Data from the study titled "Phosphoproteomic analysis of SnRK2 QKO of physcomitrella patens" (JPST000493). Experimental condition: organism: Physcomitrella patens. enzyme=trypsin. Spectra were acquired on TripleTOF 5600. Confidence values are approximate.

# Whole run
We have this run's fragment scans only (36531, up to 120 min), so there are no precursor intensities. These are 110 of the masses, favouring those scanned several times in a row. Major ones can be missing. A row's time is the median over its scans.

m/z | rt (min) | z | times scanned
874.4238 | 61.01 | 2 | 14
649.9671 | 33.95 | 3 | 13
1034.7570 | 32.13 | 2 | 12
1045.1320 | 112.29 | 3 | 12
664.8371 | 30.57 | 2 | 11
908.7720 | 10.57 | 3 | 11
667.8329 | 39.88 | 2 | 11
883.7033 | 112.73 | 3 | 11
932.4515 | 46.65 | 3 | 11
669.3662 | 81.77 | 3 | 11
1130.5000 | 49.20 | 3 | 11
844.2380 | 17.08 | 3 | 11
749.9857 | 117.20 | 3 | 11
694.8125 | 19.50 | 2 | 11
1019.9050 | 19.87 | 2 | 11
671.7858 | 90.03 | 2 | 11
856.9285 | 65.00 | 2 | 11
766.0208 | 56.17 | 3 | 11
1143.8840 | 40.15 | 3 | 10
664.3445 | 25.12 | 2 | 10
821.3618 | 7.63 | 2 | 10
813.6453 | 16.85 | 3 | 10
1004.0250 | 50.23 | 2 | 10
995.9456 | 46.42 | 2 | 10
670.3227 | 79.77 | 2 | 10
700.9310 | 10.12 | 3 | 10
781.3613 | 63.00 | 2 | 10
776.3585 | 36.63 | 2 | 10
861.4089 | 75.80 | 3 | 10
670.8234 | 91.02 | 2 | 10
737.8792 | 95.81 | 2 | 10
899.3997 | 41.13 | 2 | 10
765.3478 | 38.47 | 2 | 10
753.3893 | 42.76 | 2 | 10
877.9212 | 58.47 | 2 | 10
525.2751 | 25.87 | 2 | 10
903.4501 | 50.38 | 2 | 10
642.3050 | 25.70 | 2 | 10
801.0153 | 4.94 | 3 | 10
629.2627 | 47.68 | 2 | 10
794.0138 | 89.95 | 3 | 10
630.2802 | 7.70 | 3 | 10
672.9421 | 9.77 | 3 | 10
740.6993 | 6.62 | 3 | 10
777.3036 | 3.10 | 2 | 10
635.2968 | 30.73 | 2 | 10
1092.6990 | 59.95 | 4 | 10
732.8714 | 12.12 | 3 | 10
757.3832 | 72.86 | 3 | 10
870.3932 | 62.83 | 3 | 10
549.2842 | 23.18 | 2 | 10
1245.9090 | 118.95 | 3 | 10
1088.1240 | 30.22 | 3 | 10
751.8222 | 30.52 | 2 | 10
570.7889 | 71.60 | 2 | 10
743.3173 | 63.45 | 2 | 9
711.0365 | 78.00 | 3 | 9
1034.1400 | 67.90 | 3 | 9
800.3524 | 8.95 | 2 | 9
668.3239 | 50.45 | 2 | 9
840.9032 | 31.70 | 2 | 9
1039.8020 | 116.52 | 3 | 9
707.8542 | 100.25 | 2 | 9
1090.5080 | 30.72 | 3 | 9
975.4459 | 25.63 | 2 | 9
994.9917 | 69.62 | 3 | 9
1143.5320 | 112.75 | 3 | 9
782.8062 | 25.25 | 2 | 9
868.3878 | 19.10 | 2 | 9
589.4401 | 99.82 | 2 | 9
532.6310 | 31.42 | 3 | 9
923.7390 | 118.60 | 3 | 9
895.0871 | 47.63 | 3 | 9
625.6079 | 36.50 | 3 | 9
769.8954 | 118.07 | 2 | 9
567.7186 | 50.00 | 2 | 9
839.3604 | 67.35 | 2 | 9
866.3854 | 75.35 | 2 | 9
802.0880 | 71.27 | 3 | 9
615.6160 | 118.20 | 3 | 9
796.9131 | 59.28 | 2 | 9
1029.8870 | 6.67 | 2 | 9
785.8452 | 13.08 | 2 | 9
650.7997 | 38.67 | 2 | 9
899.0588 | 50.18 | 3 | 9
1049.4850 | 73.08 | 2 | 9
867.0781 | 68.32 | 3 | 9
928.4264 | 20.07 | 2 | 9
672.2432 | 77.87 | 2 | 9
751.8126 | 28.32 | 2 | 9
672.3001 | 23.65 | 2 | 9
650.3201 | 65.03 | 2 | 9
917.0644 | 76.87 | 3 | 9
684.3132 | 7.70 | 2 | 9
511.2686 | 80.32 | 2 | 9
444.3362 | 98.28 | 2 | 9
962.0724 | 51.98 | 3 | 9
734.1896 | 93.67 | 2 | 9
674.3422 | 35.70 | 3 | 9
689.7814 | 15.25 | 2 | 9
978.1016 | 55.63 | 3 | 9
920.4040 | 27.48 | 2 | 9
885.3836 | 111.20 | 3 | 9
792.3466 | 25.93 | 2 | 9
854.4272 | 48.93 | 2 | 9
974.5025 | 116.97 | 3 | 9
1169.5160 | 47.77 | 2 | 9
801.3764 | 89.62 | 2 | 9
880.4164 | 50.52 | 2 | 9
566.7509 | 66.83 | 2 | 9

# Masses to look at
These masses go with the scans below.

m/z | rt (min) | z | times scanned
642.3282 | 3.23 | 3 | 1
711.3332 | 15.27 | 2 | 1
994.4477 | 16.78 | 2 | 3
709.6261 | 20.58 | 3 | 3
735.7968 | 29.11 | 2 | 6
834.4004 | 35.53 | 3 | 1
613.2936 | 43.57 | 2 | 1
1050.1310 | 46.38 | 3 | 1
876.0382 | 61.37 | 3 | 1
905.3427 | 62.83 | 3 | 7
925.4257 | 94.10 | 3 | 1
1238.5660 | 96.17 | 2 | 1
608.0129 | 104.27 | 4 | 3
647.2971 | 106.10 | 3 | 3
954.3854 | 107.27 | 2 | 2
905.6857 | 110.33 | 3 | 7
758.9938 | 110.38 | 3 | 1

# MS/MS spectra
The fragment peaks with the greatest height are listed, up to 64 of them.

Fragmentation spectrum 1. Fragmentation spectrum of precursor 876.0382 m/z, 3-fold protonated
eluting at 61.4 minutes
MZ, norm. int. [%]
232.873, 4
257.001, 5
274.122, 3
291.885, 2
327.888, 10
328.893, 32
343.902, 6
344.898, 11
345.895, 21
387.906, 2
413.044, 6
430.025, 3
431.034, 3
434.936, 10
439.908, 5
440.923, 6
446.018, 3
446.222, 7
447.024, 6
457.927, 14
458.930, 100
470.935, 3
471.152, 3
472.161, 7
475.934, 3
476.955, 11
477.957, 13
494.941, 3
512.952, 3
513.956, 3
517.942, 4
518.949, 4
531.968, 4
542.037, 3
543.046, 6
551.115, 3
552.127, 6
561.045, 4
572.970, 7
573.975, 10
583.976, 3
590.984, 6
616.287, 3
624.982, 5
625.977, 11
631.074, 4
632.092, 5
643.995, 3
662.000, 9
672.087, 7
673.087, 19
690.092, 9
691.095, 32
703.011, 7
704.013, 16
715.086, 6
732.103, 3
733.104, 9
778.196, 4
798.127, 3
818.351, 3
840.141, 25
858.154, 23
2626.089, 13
Proposed peptide: LC(+57.02)DQVSDAVLDAC(+305.07)LEQDPDSK (35%)
Peaks accounted for: b2 at 274.122, y4 at 446.222, b5 at 616.287, b7 at 818.351, prec at 2626.089

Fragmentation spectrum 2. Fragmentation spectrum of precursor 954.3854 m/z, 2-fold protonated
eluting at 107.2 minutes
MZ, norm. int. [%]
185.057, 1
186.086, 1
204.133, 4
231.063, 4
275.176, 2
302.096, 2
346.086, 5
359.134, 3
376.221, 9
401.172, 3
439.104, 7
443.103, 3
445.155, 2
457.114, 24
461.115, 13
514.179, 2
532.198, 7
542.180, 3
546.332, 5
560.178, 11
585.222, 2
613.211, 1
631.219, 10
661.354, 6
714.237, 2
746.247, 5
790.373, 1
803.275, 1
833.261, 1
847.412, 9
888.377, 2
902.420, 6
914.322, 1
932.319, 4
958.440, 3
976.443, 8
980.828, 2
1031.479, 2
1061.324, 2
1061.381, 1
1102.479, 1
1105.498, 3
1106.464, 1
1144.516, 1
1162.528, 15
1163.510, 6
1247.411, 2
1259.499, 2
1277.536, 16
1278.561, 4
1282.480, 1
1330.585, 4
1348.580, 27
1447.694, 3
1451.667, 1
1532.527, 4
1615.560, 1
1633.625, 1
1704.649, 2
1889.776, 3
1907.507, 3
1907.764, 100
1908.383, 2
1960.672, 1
Proposed peptide: DDDDVADGEEGEDGLTAGK (99%)
Peaks accounted for: y2 at 204.133, b2 at 231.063, y3 at 275.176, int(DGE) at 302.096, b3 at 346.086, y4 at 376.221, b4-H2O at 443.103, int(DDDV) at 445.155, b4 at 461.115, b5-H2O at 542.180, y6 at 546.332, b5 at 560.178, b6-H2O at 613.211, b6 at 631.219, y7 at 661.354, b7 at 746.247, b8 at 803.275, y9 at 847.412, b9 at 932.319, y10-H2O at 958.440, y10 at 976.443, y11 at 1105.498, y12-H2O at 1144.516, y12 at 1162.528, b12 at 1247.411, y13 at 1277.536, y14-H2O at 1330.585, y14 at 1348.580, b15 at 1532.527, b16-H2O at 1615.560, b16 at 1633.625, b17 at 1704.649, prec at 1907.764

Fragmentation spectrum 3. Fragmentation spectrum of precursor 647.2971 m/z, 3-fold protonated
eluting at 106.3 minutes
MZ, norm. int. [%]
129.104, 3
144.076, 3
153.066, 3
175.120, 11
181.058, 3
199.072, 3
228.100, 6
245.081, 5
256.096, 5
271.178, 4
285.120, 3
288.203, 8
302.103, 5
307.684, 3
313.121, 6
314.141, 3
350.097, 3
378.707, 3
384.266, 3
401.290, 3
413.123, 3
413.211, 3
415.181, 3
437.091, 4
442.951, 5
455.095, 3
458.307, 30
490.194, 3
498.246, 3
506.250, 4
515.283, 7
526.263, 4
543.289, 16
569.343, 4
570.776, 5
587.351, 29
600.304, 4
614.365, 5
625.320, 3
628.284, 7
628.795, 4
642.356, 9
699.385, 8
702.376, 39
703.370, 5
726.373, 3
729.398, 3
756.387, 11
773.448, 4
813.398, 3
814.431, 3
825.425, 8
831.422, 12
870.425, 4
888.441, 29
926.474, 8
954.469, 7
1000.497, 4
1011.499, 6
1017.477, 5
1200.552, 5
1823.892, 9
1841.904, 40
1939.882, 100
Proposed peptide: KREEVGGS(+79.97)EGEDEGLLR (99%)
Peaks accounted for: y1 at 175.120, y2-NH3 at 271.178, y2 at 288.203, b7^2+ at 378.707, y3-NH3 at 384.266, y3 at 401.290, b8-H3PO4^2+ at 413.211, int(EEVG) at 415.181, y4 at 458.307, b10-H3PO4^2+ at 506.250, b4-NH3 at 526.263, b4 at 543.289, y5-H2O at 569.343, b11-H3PO4^2+ at 570.776, y5 at 587.351, a5 at 614.365, b5-NH3 at 625.320, b12-H3PO4^2+ at 628.284, b5 at 642.356, b6 at 699.385, y6 at 702.376, b7 at 756.387, y7-H2O at 813.398, b8-H3PO4 at 825.425, y7 at 831.422, y8-H2O at 870.425, y8 at 888.441, b9-H3PO4 at 954.469, b10-H3PO4 at 1011.499, y9 at 1017.477, y12-H3PO4 at 1200.552, prec at 1939.882

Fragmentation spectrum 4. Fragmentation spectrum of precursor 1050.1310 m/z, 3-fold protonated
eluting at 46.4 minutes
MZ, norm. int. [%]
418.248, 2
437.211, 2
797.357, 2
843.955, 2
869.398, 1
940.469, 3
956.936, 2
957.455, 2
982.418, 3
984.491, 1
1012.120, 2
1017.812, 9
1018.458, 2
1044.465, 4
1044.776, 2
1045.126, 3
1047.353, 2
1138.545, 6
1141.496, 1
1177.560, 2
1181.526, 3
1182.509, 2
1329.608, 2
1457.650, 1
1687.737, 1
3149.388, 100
Proposed peptide: DLEPTRLDES(+79.97)PKTEEFGAANASTGDFDR (90%)
Peaks accounted for: y3 at 437.211, y7 at 797.357, b8 at 940.469, y18^2+ at 956.936, y9 at 982.418, prec-NH3^3+ at 1044.465, b10-H3PO4 at 1138.545, y12 at 1181.526, y14 at 1457.650, y16 at 1687.737

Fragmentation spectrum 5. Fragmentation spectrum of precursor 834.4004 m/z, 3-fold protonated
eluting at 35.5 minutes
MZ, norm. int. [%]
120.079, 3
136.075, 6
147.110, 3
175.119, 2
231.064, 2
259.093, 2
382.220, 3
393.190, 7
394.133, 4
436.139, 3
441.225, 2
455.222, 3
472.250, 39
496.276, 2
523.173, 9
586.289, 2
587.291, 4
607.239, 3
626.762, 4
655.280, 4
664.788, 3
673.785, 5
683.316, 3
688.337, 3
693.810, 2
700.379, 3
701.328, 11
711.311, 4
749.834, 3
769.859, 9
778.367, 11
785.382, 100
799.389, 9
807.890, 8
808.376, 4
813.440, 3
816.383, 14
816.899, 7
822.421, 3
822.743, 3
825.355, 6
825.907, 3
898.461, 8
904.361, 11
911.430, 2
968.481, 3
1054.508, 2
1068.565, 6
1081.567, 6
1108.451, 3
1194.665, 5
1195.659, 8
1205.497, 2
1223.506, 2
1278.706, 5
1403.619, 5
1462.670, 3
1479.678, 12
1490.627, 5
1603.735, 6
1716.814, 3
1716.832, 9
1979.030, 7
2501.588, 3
Proposed peptide: DDYEPGNLGFDPLGLLPTDPAER (99%)
Peaks accounted for: imm F at 120.079, imm Y at 136.075, y1 at 175.119, b2 at 231.064, y7^2+ at 393.190, y8-NH3^2+ at 441.225, y4-NH3 at 455.222, y4 at 472.250, b4 at 523.173, y6 at 688.337, y7 at 785.382, y8 at 898.461, b8 at 904.361, y10 at 1068.565, b10 at 1108.451, b11-H2O at 1205.497, b11 at 1223.506, y12 at 1278.706, b14 at 1490.627, b15 at 1603.735, b16 at 1716.814, y19 at 1979.030

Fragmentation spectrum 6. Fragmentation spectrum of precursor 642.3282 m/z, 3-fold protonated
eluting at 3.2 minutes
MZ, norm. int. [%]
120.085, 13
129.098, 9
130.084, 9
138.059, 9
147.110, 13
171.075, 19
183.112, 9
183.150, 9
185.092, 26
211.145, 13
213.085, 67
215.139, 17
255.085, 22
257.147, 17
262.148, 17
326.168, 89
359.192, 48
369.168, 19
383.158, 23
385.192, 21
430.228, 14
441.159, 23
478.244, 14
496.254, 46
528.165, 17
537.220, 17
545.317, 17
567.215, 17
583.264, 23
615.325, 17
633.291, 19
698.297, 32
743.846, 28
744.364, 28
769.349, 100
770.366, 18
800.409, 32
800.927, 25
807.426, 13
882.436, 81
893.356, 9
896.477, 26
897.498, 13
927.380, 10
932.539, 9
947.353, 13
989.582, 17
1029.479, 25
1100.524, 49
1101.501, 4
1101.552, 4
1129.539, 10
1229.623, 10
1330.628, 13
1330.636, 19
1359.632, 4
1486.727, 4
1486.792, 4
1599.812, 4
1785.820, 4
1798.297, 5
Proposed peptide: DPILGVTEAFLADSHPDK (99%)
Peaks accounted for: y1-NH3 at 130.084, y1 at 147.110, int(PI-CO) at 183.150, a2 at 185.092, int(PI) at 211.145, b2 at 213.085, b3 at 326.168, y3 at 359.192, y4-H2O at 478.244, y4 at 496.254, y6 at 698.297, y7 at 769.349, y15^2+ at 800.409, b8-H2O at 807.426, y8 at 882.436, b9 at 896.477, y10 at 1100.524, y12 at 1330.628, y14 at 1486.727, y15 at 1599.812

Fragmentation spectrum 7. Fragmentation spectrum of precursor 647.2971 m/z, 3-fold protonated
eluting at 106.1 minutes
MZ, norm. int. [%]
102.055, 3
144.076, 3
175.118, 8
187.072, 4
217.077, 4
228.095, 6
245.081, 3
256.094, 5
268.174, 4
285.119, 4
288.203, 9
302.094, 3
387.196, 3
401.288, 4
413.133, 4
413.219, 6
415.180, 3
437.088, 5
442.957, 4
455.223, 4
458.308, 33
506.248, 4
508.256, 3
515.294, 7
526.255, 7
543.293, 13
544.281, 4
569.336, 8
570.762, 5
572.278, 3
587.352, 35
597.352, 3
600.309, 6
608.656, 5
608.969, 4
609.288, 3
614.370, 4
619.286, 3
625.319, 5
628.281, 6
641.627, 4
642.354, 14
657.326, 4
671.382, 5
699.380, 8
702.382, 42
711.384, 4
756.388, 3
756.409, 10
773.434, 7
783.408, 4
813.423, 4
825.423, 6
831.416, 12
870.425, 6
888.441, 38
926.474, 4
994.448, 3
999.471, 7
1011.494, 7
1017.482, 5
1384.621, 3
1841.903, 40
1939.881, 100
The same precursor as scan 3 and at about the same time. Recurring here: that scan's y2, y3, y4, y5, y6, y7, y8 and y9.
Proposed peptide: KREEVGGS(+79.97)EGEDEGLLR (99%)
Peaks accounted for: imm E at 102.055, y1 at 175.118, int(EG) at 187.072, b2-NH3 at 268.174, y2 at 288.203, y3 at 401.288, b8-H3PO4^2+ at 413.219, int(EEVG) at 415.180, y4 at 458.308, b10-H3PO4^2+ at 506.248, a4 at 515.294, b4-NH3 at 526.255, b4 at 543.293, y5-H2O at 569.336, b11-H3PO4^2+ at 570.762, y11-H3PO4^2+ at 572.278, y5 at 587.352, b5-NH3 at 625.319, b12-H3PO4^2+ at 628.281, prec-NH3^3+ at 641.627, b5 at 642.354, a6 at 671.382, b6 at 699.380, y6 at 702.382, b7 at 756.409, y7-H2O at 813.423, b8-H3PO4 at 825.423, y7 at 831.416, y8-H2O at 870.425, y8 at 888.441, y9-H2O at 999.471, b10-H3PO4 at 1011.494, y9 at 1017.482, b13-H3PO4 at 1384.621, prec at 1939.881

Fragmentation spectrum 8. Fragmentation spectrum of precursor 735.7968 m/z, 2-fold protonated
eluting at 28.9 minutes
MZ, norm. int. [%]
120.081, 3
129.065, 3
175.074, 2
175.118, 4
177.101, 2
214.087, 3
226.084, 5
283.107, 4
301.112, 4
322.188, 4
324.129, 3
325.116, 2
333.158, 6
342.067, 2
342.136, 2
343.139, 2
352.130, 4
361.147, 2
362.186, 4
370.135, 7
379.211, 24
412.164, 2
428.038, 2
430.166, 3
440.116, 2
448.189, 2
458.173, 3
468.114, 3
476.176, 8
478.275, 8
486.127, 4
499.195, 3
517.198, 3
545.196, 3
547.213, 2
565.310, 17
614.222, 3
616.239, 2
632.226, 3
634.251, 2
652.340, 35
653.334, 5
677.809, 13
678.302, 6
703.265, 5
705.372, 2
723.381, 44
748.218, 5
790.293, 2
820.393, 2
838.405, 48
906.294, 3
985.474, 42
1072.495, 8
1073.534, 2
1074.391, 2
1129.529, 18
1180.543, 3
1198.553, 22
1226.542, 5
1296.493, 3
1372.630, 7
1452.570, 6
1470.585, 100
Proposed peptide: SSS(+79.97)GSFDASSVGFR (90%)
Peaks accounted for: imm F at 120.081, b2 at 175.074, y1 at 175.118, b4-H3PO4 at 301.112, y2 at 322.188, b3 at 342.067, y7^2+ at 362.186, y3 at 379.211, b5-H2O at 468.114, y4 at 478.275, b5 at 486.127, y5 at 565.310, y6 at 652.340, y7-H2O at 705.372, y7 at 723.381, b7 at 748.218, y8-H2O at 820.393, y8 at 838.405, b9 at 906.294, y9 at 985.474, y10 at 1072.495, b11-H2O at 1074.391, y11 at 1129.529, y12-H3PO4 at 1198.553, b13 at 1296.493, prec at 1470.585

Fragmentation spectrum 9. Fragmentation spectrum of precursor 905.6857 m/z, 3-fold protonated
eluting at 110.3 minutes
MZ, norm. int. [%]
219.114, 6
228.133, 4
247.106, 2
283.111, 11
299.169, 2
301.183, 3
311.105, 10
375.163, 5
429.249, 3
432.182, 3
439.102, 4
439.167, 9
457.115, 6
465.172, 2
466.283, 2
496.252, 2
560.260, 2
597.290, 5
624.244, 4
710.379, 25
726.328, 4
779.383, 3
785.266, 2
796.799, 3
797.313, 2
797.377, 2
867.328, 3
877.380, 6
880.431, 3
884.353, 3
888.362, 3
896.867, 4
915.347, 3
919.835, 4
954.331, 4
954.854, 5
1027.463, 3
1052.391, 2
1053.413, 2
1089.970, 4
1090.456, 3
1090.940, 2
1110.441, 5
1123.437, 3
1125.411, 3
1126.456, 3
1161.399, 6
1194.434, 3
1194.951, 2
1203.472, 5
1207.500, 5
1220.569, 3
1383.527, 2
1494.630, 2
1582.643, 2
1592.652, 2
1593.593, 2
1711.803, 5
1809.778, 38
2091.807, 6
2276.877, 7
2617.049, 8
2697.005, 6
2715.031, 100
Proposed peptide: unknown

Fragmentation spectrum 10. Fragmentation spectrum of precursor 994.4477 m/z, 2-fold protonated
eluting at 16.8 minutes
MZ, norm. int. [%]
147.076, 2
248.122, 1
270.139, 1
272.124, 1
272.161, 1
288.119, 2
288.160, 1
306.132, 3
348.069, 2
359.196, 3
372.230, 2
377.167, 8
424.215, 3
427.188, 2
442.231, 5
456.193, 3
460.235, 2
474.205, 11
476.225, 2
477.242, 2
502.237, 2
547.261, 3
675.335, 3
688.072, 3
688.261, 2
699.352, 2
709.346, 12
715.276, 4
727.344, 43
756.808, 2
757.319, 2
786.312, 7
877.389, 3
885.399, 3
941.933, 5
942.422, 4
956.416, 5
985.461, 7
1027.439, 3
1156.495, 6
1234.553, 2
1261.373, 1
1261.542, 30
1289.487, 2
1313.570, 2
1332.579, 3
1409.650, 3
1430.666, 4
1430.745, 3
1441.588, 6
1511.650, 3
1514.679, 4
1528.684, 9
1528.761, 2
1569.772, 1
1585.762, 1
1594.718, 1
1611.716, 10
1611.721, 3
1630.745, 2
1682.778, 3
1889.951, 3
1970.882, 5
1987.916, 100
Proposed peptide: M(+15.99)TPQPGVPAEEC(+57.02)GAAVAAES (65%)
Peaks accounted for: int(AAE) at 272.124, y3-H2O at 288.119, y3 at 306.132, y4 at 377.167, b4-H2O at 456.193, b4 at 474.205, y8 at 675.335, a7 at 699.352, b7-H2O at 709.346, b7 at 727.344, y13 at 1261.542, b12 at 1313.570, b14 at 1441.588, y16 at 1514.679, b16-NH3 at 1594.718, b16 at 1611.716, b17 at 1682.778

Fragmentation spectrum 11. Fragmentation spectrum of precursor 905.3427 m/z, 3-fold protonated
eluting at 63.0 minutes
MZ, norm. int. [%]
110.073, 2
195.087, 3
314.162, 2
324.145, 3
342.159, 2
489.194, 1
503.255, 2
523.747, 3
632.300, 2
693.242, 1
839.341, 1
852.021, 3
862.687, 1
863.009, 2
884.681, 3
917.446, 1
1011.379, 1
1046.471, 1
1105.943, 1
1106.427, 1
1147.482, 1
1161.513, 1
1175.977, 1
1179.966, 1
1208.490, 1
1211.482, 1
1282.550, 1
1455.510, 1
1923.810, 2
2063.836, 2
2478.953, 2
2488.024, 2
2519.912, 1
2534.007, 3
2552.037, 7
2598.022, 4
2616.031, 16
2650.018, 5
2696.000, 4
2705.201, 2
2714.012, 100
Proposed peptide: HGFM(+15.99)GM(+15.99)GGGSSSSS(+79.97)SSDEEREGAAER (15%); else HGFM(+15.99)GM(+15.99)GGGSSSS(+79.97)SSSDEEREGAAER (15%); else HGFM(+15.99)GM(+15.99)GGGSS(+79.97)SSSSSDEEREGAAER (15%); else HGFM(+15.99)GM(+15.99)GGGSSS(+79.97)SSSSDEEREGAAER (15%)
Fragments explained for the first candidate: imm H at 110.073, b2 at 195.087, a3 at 314.162, b3-H2O at 324.145, b3 at 342.159, b4 at 489.194, y5 at 503.255, y9^2+ at 523.747, y6 at 632.300, b6 at 693.242, y8 at 917.446, y20^2+ at 1011.379, y9 at 1046.471, y10 at 1161.513, y24-H3PO4^2+ at 1211.482, b16-H3PO4 at 1455.510, y20-H3PO4 at 1923.810, y25-H3PO4 at 2478.953, y24 at 2519.912, prec at 2714.012

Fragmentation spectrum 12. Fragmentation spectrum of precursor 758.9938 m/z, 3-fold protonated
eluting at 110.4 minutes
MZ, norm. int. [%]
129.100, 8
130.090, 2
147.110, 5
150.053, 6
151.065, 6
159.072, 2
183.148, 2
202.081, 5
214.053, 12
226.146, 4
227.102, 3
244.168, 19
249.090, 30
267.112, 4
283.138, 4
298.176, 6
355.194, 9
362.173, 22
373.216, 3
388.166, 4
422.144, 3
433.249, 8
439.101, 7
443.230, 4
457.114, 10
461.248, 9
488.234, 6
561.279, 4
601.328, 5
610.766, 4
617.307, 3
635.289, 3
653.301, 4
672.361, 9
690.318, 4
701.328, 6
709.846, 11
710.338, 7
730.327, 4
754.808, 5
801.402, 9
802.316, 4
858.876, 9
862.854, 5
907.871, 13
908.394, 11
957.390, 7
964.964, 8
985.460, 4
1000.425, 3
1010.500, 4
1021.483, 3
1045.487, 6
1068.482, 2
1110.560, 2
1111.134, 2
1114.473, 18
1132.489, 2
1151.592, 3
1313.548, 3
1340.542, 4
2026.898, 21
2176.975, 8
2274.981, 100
Proposed peptide: TM(+15.99)LVS(+79.97)NDASKSDEEAIDEPK (60%); else TM(+15.99)LVSNDAS(+79.97)KSDEEAIDEPK (30%); else TM(+15.99)LVSNDASKS(+79.97)DEEAIDEPK (5%)
Fragments explained for the first candidate: y1 at 147.110, int(EP) at 227.102, y2 at 244.168, b2 at 249.090, b3-CH4SO at 298.176, y3-H2O at 355.194, b3 at 362.173, a4 at 433.249, b4-H2O at 443.230, b4 at 461.248, y4 at 488.234, y5 at 601.328, y6 at 672.361, y13-NH3^2+ at 701.328, y13^2+ at 709.846, y7 at 801.402, b14^2+ at 802.316, y16-H3PO4^2+ at 858.876, y16^2+ at 907.871, y17^2+ at 957.390, y18-H3PO4^2+ at 964.964, y9 at 1045.487, y10-H2O at 1114.473, y10 at 1132.489, y18 at 2026.898, prec at 2274.981

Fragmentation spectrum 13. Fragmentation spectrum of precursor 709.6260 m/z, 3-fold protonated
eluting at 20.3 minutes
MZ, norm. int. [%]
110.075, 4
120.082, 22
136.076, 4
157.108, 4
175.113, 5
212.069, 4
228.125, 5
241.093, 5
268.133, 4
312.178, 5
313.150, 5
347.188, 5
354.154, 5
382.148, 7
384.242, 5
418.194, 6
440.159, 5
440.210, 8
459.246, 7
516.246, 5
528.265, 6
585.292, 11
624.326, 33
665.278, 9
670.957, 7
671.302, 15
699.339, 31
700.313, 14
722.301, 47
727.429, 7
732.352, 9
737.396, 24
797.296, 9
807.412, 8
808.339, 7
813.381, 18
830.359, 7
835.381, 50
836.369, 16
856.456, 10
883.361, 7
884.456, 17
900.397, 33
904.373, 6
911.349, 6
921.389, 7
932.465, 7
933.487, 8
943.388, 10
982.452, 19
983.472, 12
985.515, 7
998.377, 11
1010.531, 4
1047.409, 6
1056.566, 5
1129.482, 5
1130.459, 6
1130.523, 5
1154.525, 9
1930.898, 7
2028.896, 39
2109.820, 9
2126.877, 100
Proposed peptide: RLNS(+79.97)GNLFM(+15.99)SNNGS(+79.97)FHR (99%)
Peaks accounted for: imm F at 120.082, y1-H2O at 157.108, y2 at 312.178, b7^2+ at 418.194, y3 at 459.246, y4-H3PO4 at 528.265, y5-H3PO4 at 585.292, b6-H3PO4 at 624.326, y6-H3PO4 at 699.339, b6 at 722.301, b7-H3PO4 at 737.396, y6 at 797.296, y7-H3PO4 at 813.381, b7 at 835.381, y8-H3PO4 at 900.397, y7 at 911.349, b8 at 982.452, y8 at 998.377, b9 at 1129.482

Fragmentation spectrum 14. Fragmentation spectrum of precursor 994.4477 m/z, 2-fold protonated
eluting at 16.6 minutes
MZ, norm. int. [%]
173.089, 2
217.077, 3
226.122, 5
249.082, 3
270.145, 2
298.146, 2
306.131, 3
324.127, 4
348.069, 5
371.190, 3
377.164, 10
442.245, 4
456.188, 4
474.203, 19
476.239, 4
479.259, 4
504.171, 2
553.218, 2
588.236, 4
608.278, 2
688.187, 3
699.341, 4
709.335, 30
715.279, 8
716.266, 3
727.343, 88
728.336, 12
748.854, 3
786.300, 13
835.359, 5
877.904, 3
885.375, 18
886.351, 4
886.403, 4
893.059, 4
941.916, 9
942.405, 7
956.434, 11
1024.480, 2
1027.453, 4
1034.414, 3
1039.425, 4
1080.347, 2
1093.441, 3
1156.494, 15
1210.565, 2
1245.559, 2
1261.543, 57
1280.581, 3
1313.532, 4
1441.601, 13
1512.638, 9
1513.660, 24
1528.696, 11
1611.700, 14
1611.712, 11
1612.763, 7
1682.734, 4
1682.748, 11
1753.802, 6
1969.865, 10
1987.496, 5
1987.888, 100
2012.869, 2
Proposed peptide: M(+15.99)TPQPGVPAEEC(+57.02)GAAVAAES (90%)
Peaks accounted for: y3 at 306.131, int(VAAE) at 371.190, y4 at 377.164, b4-H2O at 456.188, b4 at 474.203, y5 at 476.239, int(PQPGV) at 479.259, b7-H2O at 709.335, b7 at 727.343, y9 at 835.359, b10 at 1024.480, y11 at 1093.441, y13 at 1261.543, b12 at 1313.532, b14 at 1441.601, b15 at 1512.638, b16 at 1611.712, b17 at 1682.748, b18 at 1753.802

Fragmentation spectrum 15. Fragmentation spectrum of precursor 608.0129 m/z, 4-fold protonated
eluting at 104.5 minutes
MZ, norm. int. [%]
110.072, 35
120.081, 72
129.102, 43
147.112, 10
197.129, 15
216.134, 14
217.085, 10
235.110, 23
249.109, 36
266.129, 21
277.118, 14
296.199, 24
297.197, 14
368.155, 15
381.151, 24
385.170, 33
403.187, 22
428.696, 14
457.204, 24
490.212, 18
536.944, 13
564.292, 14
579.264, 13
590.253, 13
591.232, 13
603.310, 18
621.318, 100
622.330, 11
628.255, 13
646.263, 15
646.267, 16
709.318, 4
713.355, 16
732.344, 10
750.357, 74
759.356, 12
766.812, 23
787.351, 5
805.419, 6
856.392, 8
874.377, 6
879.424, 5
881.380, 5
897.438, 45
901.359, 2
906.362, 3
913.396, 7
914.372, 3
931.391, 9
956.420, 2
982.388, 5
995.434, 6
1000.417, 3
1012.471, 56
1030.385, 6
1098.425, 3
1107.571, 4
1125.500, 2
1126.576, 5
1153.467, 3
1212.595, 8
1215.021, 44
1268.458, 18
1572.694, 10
Proposed peptide: HQHSSS(+79.97)LDGSTSLDFEGSDSKK (40%); else HQHSS(+79.97)SLDGSTSLDFEGSDSKK (40%); else HQHS(+79.97)SSLDGSTSLDFEGSDSKK (10%); else HQHSSSLDGS(+79.97)TSLDFEGSDSKK (5%)
Fragments explained for the first candidate: imm H at 110.072, imm F at 120.081, y1-H2O at 129.102, y1 at 147.112, int(SK) at 216.134, b2 at 266.129, int(FE) at 277.118, b3-H2O at 385.170, b3 at 403.187, b4 at 490.212, y5 at 564.292, y6-H2O at 603.310, y6 at 621.318, b6-H3PO4 at 646.267, y7-H2O at 732.344, y7 at 750.357, b7-H3PO4 at 759.356, b14^2+ at 766.812, b8-H3PO4 at 874.377, y8-H2O at 879.424, y8 at 897.438, b9-H3PO4 at 931.391, y9-NH3 at 995.434, y9 at 1012.471, y11 at 1212.595, prec^2+ at 1215.021, y15 at 1572.694

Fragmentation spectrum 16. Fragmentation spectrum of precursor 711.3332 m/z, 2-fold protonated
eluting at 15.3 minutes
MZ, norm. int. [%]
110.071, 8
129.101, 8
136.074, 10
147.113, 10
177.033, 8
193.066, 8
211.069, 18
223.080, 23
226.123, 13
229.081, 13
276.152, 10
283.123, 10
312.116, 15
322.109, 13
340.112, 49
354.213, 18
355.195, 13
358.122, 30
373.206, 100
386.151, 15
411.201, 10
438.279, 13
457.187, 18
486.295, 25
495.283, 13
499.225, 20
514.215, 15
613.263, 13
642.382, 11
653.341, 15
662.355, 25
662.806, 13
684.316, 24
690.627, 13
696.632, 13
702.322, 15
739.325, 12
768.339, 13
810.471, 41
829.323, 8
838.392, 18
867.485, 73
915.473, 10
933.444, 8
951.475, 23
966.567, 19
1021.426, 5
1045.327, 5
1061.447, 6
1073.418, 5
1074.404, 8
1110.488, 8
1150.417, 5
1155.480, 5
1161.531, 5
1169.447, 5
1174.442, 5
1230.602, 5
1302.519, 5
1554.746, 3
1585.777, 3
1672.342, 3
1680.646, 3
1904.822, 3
Proposed peptide: AS(+79.97)SEVGPAGVIPEK isolated at M+1 (55%); else ASS(+79.97)EVGPAGVIPEK isolated at M+1 (35%)
Fragments explained for the first candidate: y1-H2O at 129.101, y1 at 147.113, y2 at 276.152, y3-H2O at 355.195, y3 at 373.206, y4 at 486.295, y6 at 642.382, prec-NH3^2+ at 702.322, y8 at 810.471, y9 at 867.485, y10 at 966.567

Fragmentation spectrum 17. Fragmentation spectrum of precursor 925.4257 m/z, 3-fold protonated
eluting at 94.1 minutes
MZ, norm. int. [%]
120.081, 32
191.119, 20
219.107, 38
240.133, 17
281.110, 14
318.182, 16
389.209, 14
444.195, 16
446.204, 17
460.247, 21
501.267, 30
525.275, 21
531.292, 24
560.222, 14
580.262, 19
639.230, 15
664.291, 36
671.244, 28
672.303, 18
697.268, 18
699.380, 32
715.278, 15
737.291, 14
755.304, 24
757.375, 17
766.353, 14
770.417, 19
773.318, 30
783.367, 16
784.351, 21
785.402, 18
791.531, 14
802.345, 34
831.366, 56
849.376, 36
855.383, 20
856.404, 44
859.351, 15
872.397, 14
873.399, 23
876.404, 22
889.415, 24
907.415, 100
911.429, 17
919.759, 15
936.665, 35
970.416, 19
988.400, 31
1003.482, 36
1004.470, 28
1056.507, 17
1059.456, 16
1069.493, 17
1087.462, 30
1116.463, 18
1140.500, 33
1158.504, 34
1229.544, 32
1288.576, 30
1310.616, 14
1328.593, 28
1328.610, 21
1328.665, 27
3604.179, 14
Proposed peptide: EVEDSELADVAAVSAGNNPEIGQM(+15.99)IAE (90%)
Peaks accounted for: int(IGQM(+15.99)) at 446.204, b5 at 560.222, y6 at 664.291, b6-H2O at 671.244, b7 at 802.345, b8-H2O at 855.383, prec-NH3^3+ at 919.759, b9 at 988.400, y9 at 1003.482, b10 at 1087.462, b11-H2O at 1140.500, b11 at 1158.504, b12 at 1229.544, y12 at 1288.576, b13-H2O at 1310.616, b13 at 1328.610

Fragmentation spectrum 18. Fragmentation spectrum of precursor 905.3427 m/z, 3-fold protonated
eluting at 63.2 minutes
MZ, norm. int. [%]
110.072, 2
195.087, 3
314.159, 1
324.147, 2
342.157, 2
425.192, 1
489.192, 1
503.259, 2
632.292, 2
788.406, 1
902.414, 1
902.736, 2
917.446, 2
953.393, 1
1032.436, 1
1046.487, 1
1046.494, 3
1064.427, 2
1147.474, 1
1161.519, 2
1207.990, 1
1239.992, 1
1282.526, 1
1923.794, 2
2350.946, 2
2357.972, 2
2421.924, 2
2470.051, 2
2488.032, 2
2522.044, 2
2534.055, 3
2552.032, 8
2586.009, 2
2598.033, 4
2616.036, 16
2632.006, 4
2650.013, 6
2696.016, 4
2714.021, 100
Proposed peptide: HGFM(+15.99)GM(+15.99)GGGS(+79.97)SSSSSSDEEREGAAER (15%); else HGFM(+15.99)GM(+15.99)GGGSS(+79.97)SSSSSDEEREGAAER (15%); else HGFM(+15.99)GM(+15.99)GGGSSS(+79.97)SSSSDEEREGAAER (10%); else HGFM(+15.99)GM(+15.99)GGGSSSS(+79.97)SSSDEEREGAAER (10%)
Fragments explained for the first candidate: imm H at 110.072, b2 at 195.087, a3 at 314.159, b3-H2O at 324.147, b3 at 342.157, b4-CH4SO at 425.192, b4 at 489.192, y5 at 503.259, y7 at 788.406, y8 at 917.446, y9 at 1046.487, y22-H3PO4^2+ at 1064.427, y10 at 1161.519, y25-H3PO4^2+ at 1239.992, y20-H3PO4 at 1923.794, prec at 2714.021

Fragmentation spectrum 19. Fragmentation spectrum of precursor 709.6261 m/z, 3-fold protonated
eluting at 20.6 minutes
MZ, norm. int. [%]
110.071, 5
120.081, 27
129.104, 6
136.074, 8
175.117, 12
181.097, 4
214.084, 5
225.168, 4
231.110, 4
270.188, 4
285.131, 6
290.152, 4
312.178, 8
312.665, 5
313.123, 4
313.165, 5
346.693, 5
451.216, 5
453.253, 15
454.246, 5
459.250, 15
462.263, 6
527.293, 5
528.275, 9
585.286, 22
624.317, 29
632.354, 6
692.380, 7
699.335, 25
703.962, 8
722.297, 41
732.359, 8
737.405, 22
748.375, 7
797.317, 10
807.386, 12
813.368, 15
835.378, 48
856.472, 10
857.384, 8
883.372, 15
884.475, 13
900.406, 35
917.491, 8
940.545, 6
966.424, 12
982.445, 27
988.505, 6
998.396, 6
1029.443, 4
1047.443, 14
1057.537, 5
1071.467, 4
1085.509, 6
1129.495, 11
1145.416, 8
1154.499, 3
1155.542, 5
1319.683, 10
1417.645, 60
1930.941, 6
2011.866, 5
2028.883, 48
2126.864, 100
The same precursor as scan 13 and at about the same time. Shared peaks include scan 13's b6, b7, b8, b9, y2, y3 and y8.
Proposed peptide: RLNS(+79.97)GNLFM(+15.99)SNNGS(+79.97)FHR (99%)
Peaks accounted for: imm H at 110.071, imm F at 120.081, y1 at 175.117, b2 at 270.188, y2 at 312.178, b6-H3PO4^2+ at 312.665, b4-H3PO4 at 453.253, y3 at 459.250, y4-H3PO4 at 528.275, y5-H3PO4 at 585.286, b6-H3PO4 at 624.317, y6-H3PO4 at 699.335, prec-NH3^3+ at 703.962, b6 at 722.297, b7-H3PO4 at 737.405, y6 at 797.317, a7 at 807.386, y7-H3PO4 at 813.368, b7 at 835.378, b8-H3PO4 at 884.475, y8-H3PO4 at 900.406, b8 at 982.445, y8 at 998.396, y9-H3PO4 at 1047.443, b9 at 1129.495, y9 at 1145.416, prec at 2126.864

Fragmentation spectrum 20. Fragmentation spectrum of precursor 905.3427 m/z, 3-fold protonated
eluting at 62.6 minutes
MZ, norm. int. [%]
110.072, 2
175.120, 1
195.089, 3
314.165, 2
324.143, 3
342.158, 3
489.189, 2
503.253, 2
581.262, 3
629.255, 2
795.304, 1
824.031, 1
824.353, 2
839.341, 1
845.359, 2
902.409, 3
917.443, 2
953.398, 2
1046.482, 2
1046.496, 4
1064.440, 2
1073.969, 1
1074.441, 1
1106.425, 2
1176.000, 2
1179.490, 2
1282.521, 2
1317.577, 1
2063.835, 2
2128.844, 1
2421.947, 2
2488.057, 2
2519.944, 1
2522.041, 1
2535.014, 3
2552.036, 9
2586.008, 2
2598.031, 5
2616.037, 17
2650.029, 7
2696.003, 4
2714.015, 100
Proposed peptide: HGFM(+15.99)GM(+15.99)GGGSSSSSSS(+79.97)DEEREGAAER (35%); else HGFM(+15.99)GM(+15.99)GGGSSSSSS(+79.97)SDEEREGAAER (25%); else HGFM(+15.99)GM(+15.99)GGGSSSSS(+79.97)SSDEEREGAAER (10%); else HGFM(+15.99)GM(+15.99)GGGSSSS(+79.97)SSSDEEREGAAER (10%)
Fragments explained for the first candidate: imm H at 110.072, y1 at 175.120, b2 at 195.089, a3 at 314.165, b3-H2O at 324.143, b3 at 342.158, b4 at 489.189, y5 at 503.253, y10^2+ at 581.262, b6-CH4SO at 629.255, y14^2+ at 795.304, y8 at 917.443, y9 at 1046.482, y22-H3PO4^2+ at 1064.440, y12-H3PO4 at 1317.577, y24-H3PO4 at 2421.947, y24 at 2519.944, prec at 2714.015

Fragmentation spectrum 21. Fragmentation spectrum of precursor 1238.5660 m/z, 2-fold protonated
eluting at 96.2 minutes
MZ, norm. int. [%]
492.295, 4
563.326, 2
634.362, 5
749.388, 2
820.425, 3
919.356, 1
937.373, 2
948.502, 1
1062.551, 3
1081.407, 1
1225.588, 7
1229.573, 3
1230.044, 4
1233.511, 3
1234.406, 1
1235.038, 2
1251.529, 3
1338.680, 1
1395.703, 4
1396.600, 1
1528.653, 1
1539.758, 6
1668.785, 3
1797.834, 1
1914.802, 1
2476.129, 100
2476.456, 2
Proposed peptide: EDISSFEEGSGIYNQADAAGFIR (99%)
Peaks accounted for: y4 at 492.295, y5 at 563.326, y6 at 634.362, y7 at 749.388, y8 at 820.425, b8-H2O at 919.356, b8 at 937.373, y9 at 948.502, y10 at 1062.551, y11 at 1225.588, prec-H2O^2+ at 1229.573, prec-NH3^2+ at 1230.044, b12-H2O at 1233.511, b12 at 1251.529, y12 at 1338.680, y13 at 1395.703, b13-H2O at 1396.600, b14 at 1528.653, y15 at 1539.758, y16 at 1668.785, y17 at 1797.834, prec at 2476.129

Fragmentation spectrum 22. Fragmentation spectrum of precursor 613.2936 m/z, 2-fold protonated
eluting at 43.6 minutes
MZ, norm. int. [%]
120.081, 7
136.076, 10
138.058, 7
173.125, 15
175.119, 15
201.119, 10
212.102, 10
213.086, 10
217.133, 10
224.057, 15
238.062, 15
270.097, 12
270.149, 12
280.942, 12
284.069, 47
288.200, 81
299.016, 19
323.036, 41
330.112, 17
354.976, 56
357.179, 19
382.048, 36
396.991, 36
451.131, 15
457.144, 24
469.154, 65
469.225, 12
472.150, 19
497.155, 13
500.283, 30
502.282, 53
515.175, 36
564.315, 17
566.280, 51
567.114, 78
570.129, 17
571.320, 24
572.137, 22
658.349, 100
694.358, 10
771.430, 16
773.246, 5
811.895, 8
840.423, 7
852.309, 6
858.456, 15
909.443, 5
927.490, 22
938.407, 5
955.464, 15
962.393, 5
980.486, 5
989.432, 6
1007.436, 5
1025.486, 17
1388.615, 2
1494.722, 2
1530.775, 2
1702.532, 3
Proposed peptide: SLS(+79.97)SLSAPDLR (90%); else S(+79.97)LSSLSAPDLR (5%)
Fragments explained for the first candidate: y1 at 175.119, b3-H3PO4 at 270.149, y2 at 288.200, b4-H3PO4 at 357.179, y4 at 500.283, prec-H3PO4^2+ at 564.315, y5 at 571.320, y6 at 658.349, y7 at 771.430, b9-H3PO4 at 840.423, y8 at 858.456, y9-H3PO4 at 927.490, y9-H2O at 1007.436, y9 at 1025.486

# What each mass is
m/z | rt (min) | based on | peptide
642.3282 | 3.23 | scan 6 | DPILGVTEAFLADSHPDK
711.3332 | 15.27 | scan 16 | AS(+79.97)SEVGPAGVIPEK isolated at M+1 (site uncertain)
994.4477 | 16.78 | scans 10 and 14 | M(+15.99)TPQPGVPAEEC(+57.02)GAAVAAES
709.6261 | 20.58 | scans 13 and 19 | RLNS(+79.97)GNLFM(+15.99)SNNGS(+79.97)FHR
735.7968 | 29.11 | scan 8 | SSS(+79.97)GSFDASSVGFR
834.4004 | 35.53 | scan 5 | DDYEPGNLGFDPLGLLPTDPAER
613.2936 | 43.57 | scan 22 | SLS(+79.97)SLSAPDLR (site uncertain)
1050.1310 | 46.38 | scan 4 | DLEPTRLDES(+79.97)PKTEEFGAANASTGDFDR
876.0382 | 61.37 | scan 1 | LC(+57.02)DQVSDAVLDAC(+305.07)LEQDPDSK (only a guess)
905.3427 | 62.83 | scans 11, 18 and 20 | HGFM(+15.99)GM(+15.99)GGGSSSSSSS(+79.97)DEEREGAAER (site uncertain)
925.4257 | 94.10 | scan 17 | EVEDSELADVAAVSAGNNPEIGQM(+15.99)IAE
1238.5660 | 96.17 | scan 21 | EDISSFEEGSGIYNQADAAGFIR
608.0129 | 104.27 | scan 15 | HQHSSS(+79.97)LDGSTSLDFEGSDSKK (site uncertain)
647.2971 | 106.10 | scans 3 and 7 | KREEVGGS(+79.97)EGEDEGLLR
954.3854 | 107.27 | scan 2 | DDDDVADGEEGEDGLTAGK
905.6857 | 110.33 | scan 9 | unknown
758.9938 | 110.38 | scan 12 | TM(+15.99)LVS(+79.97)NDASKSDEEAIDEPK (site uncertain)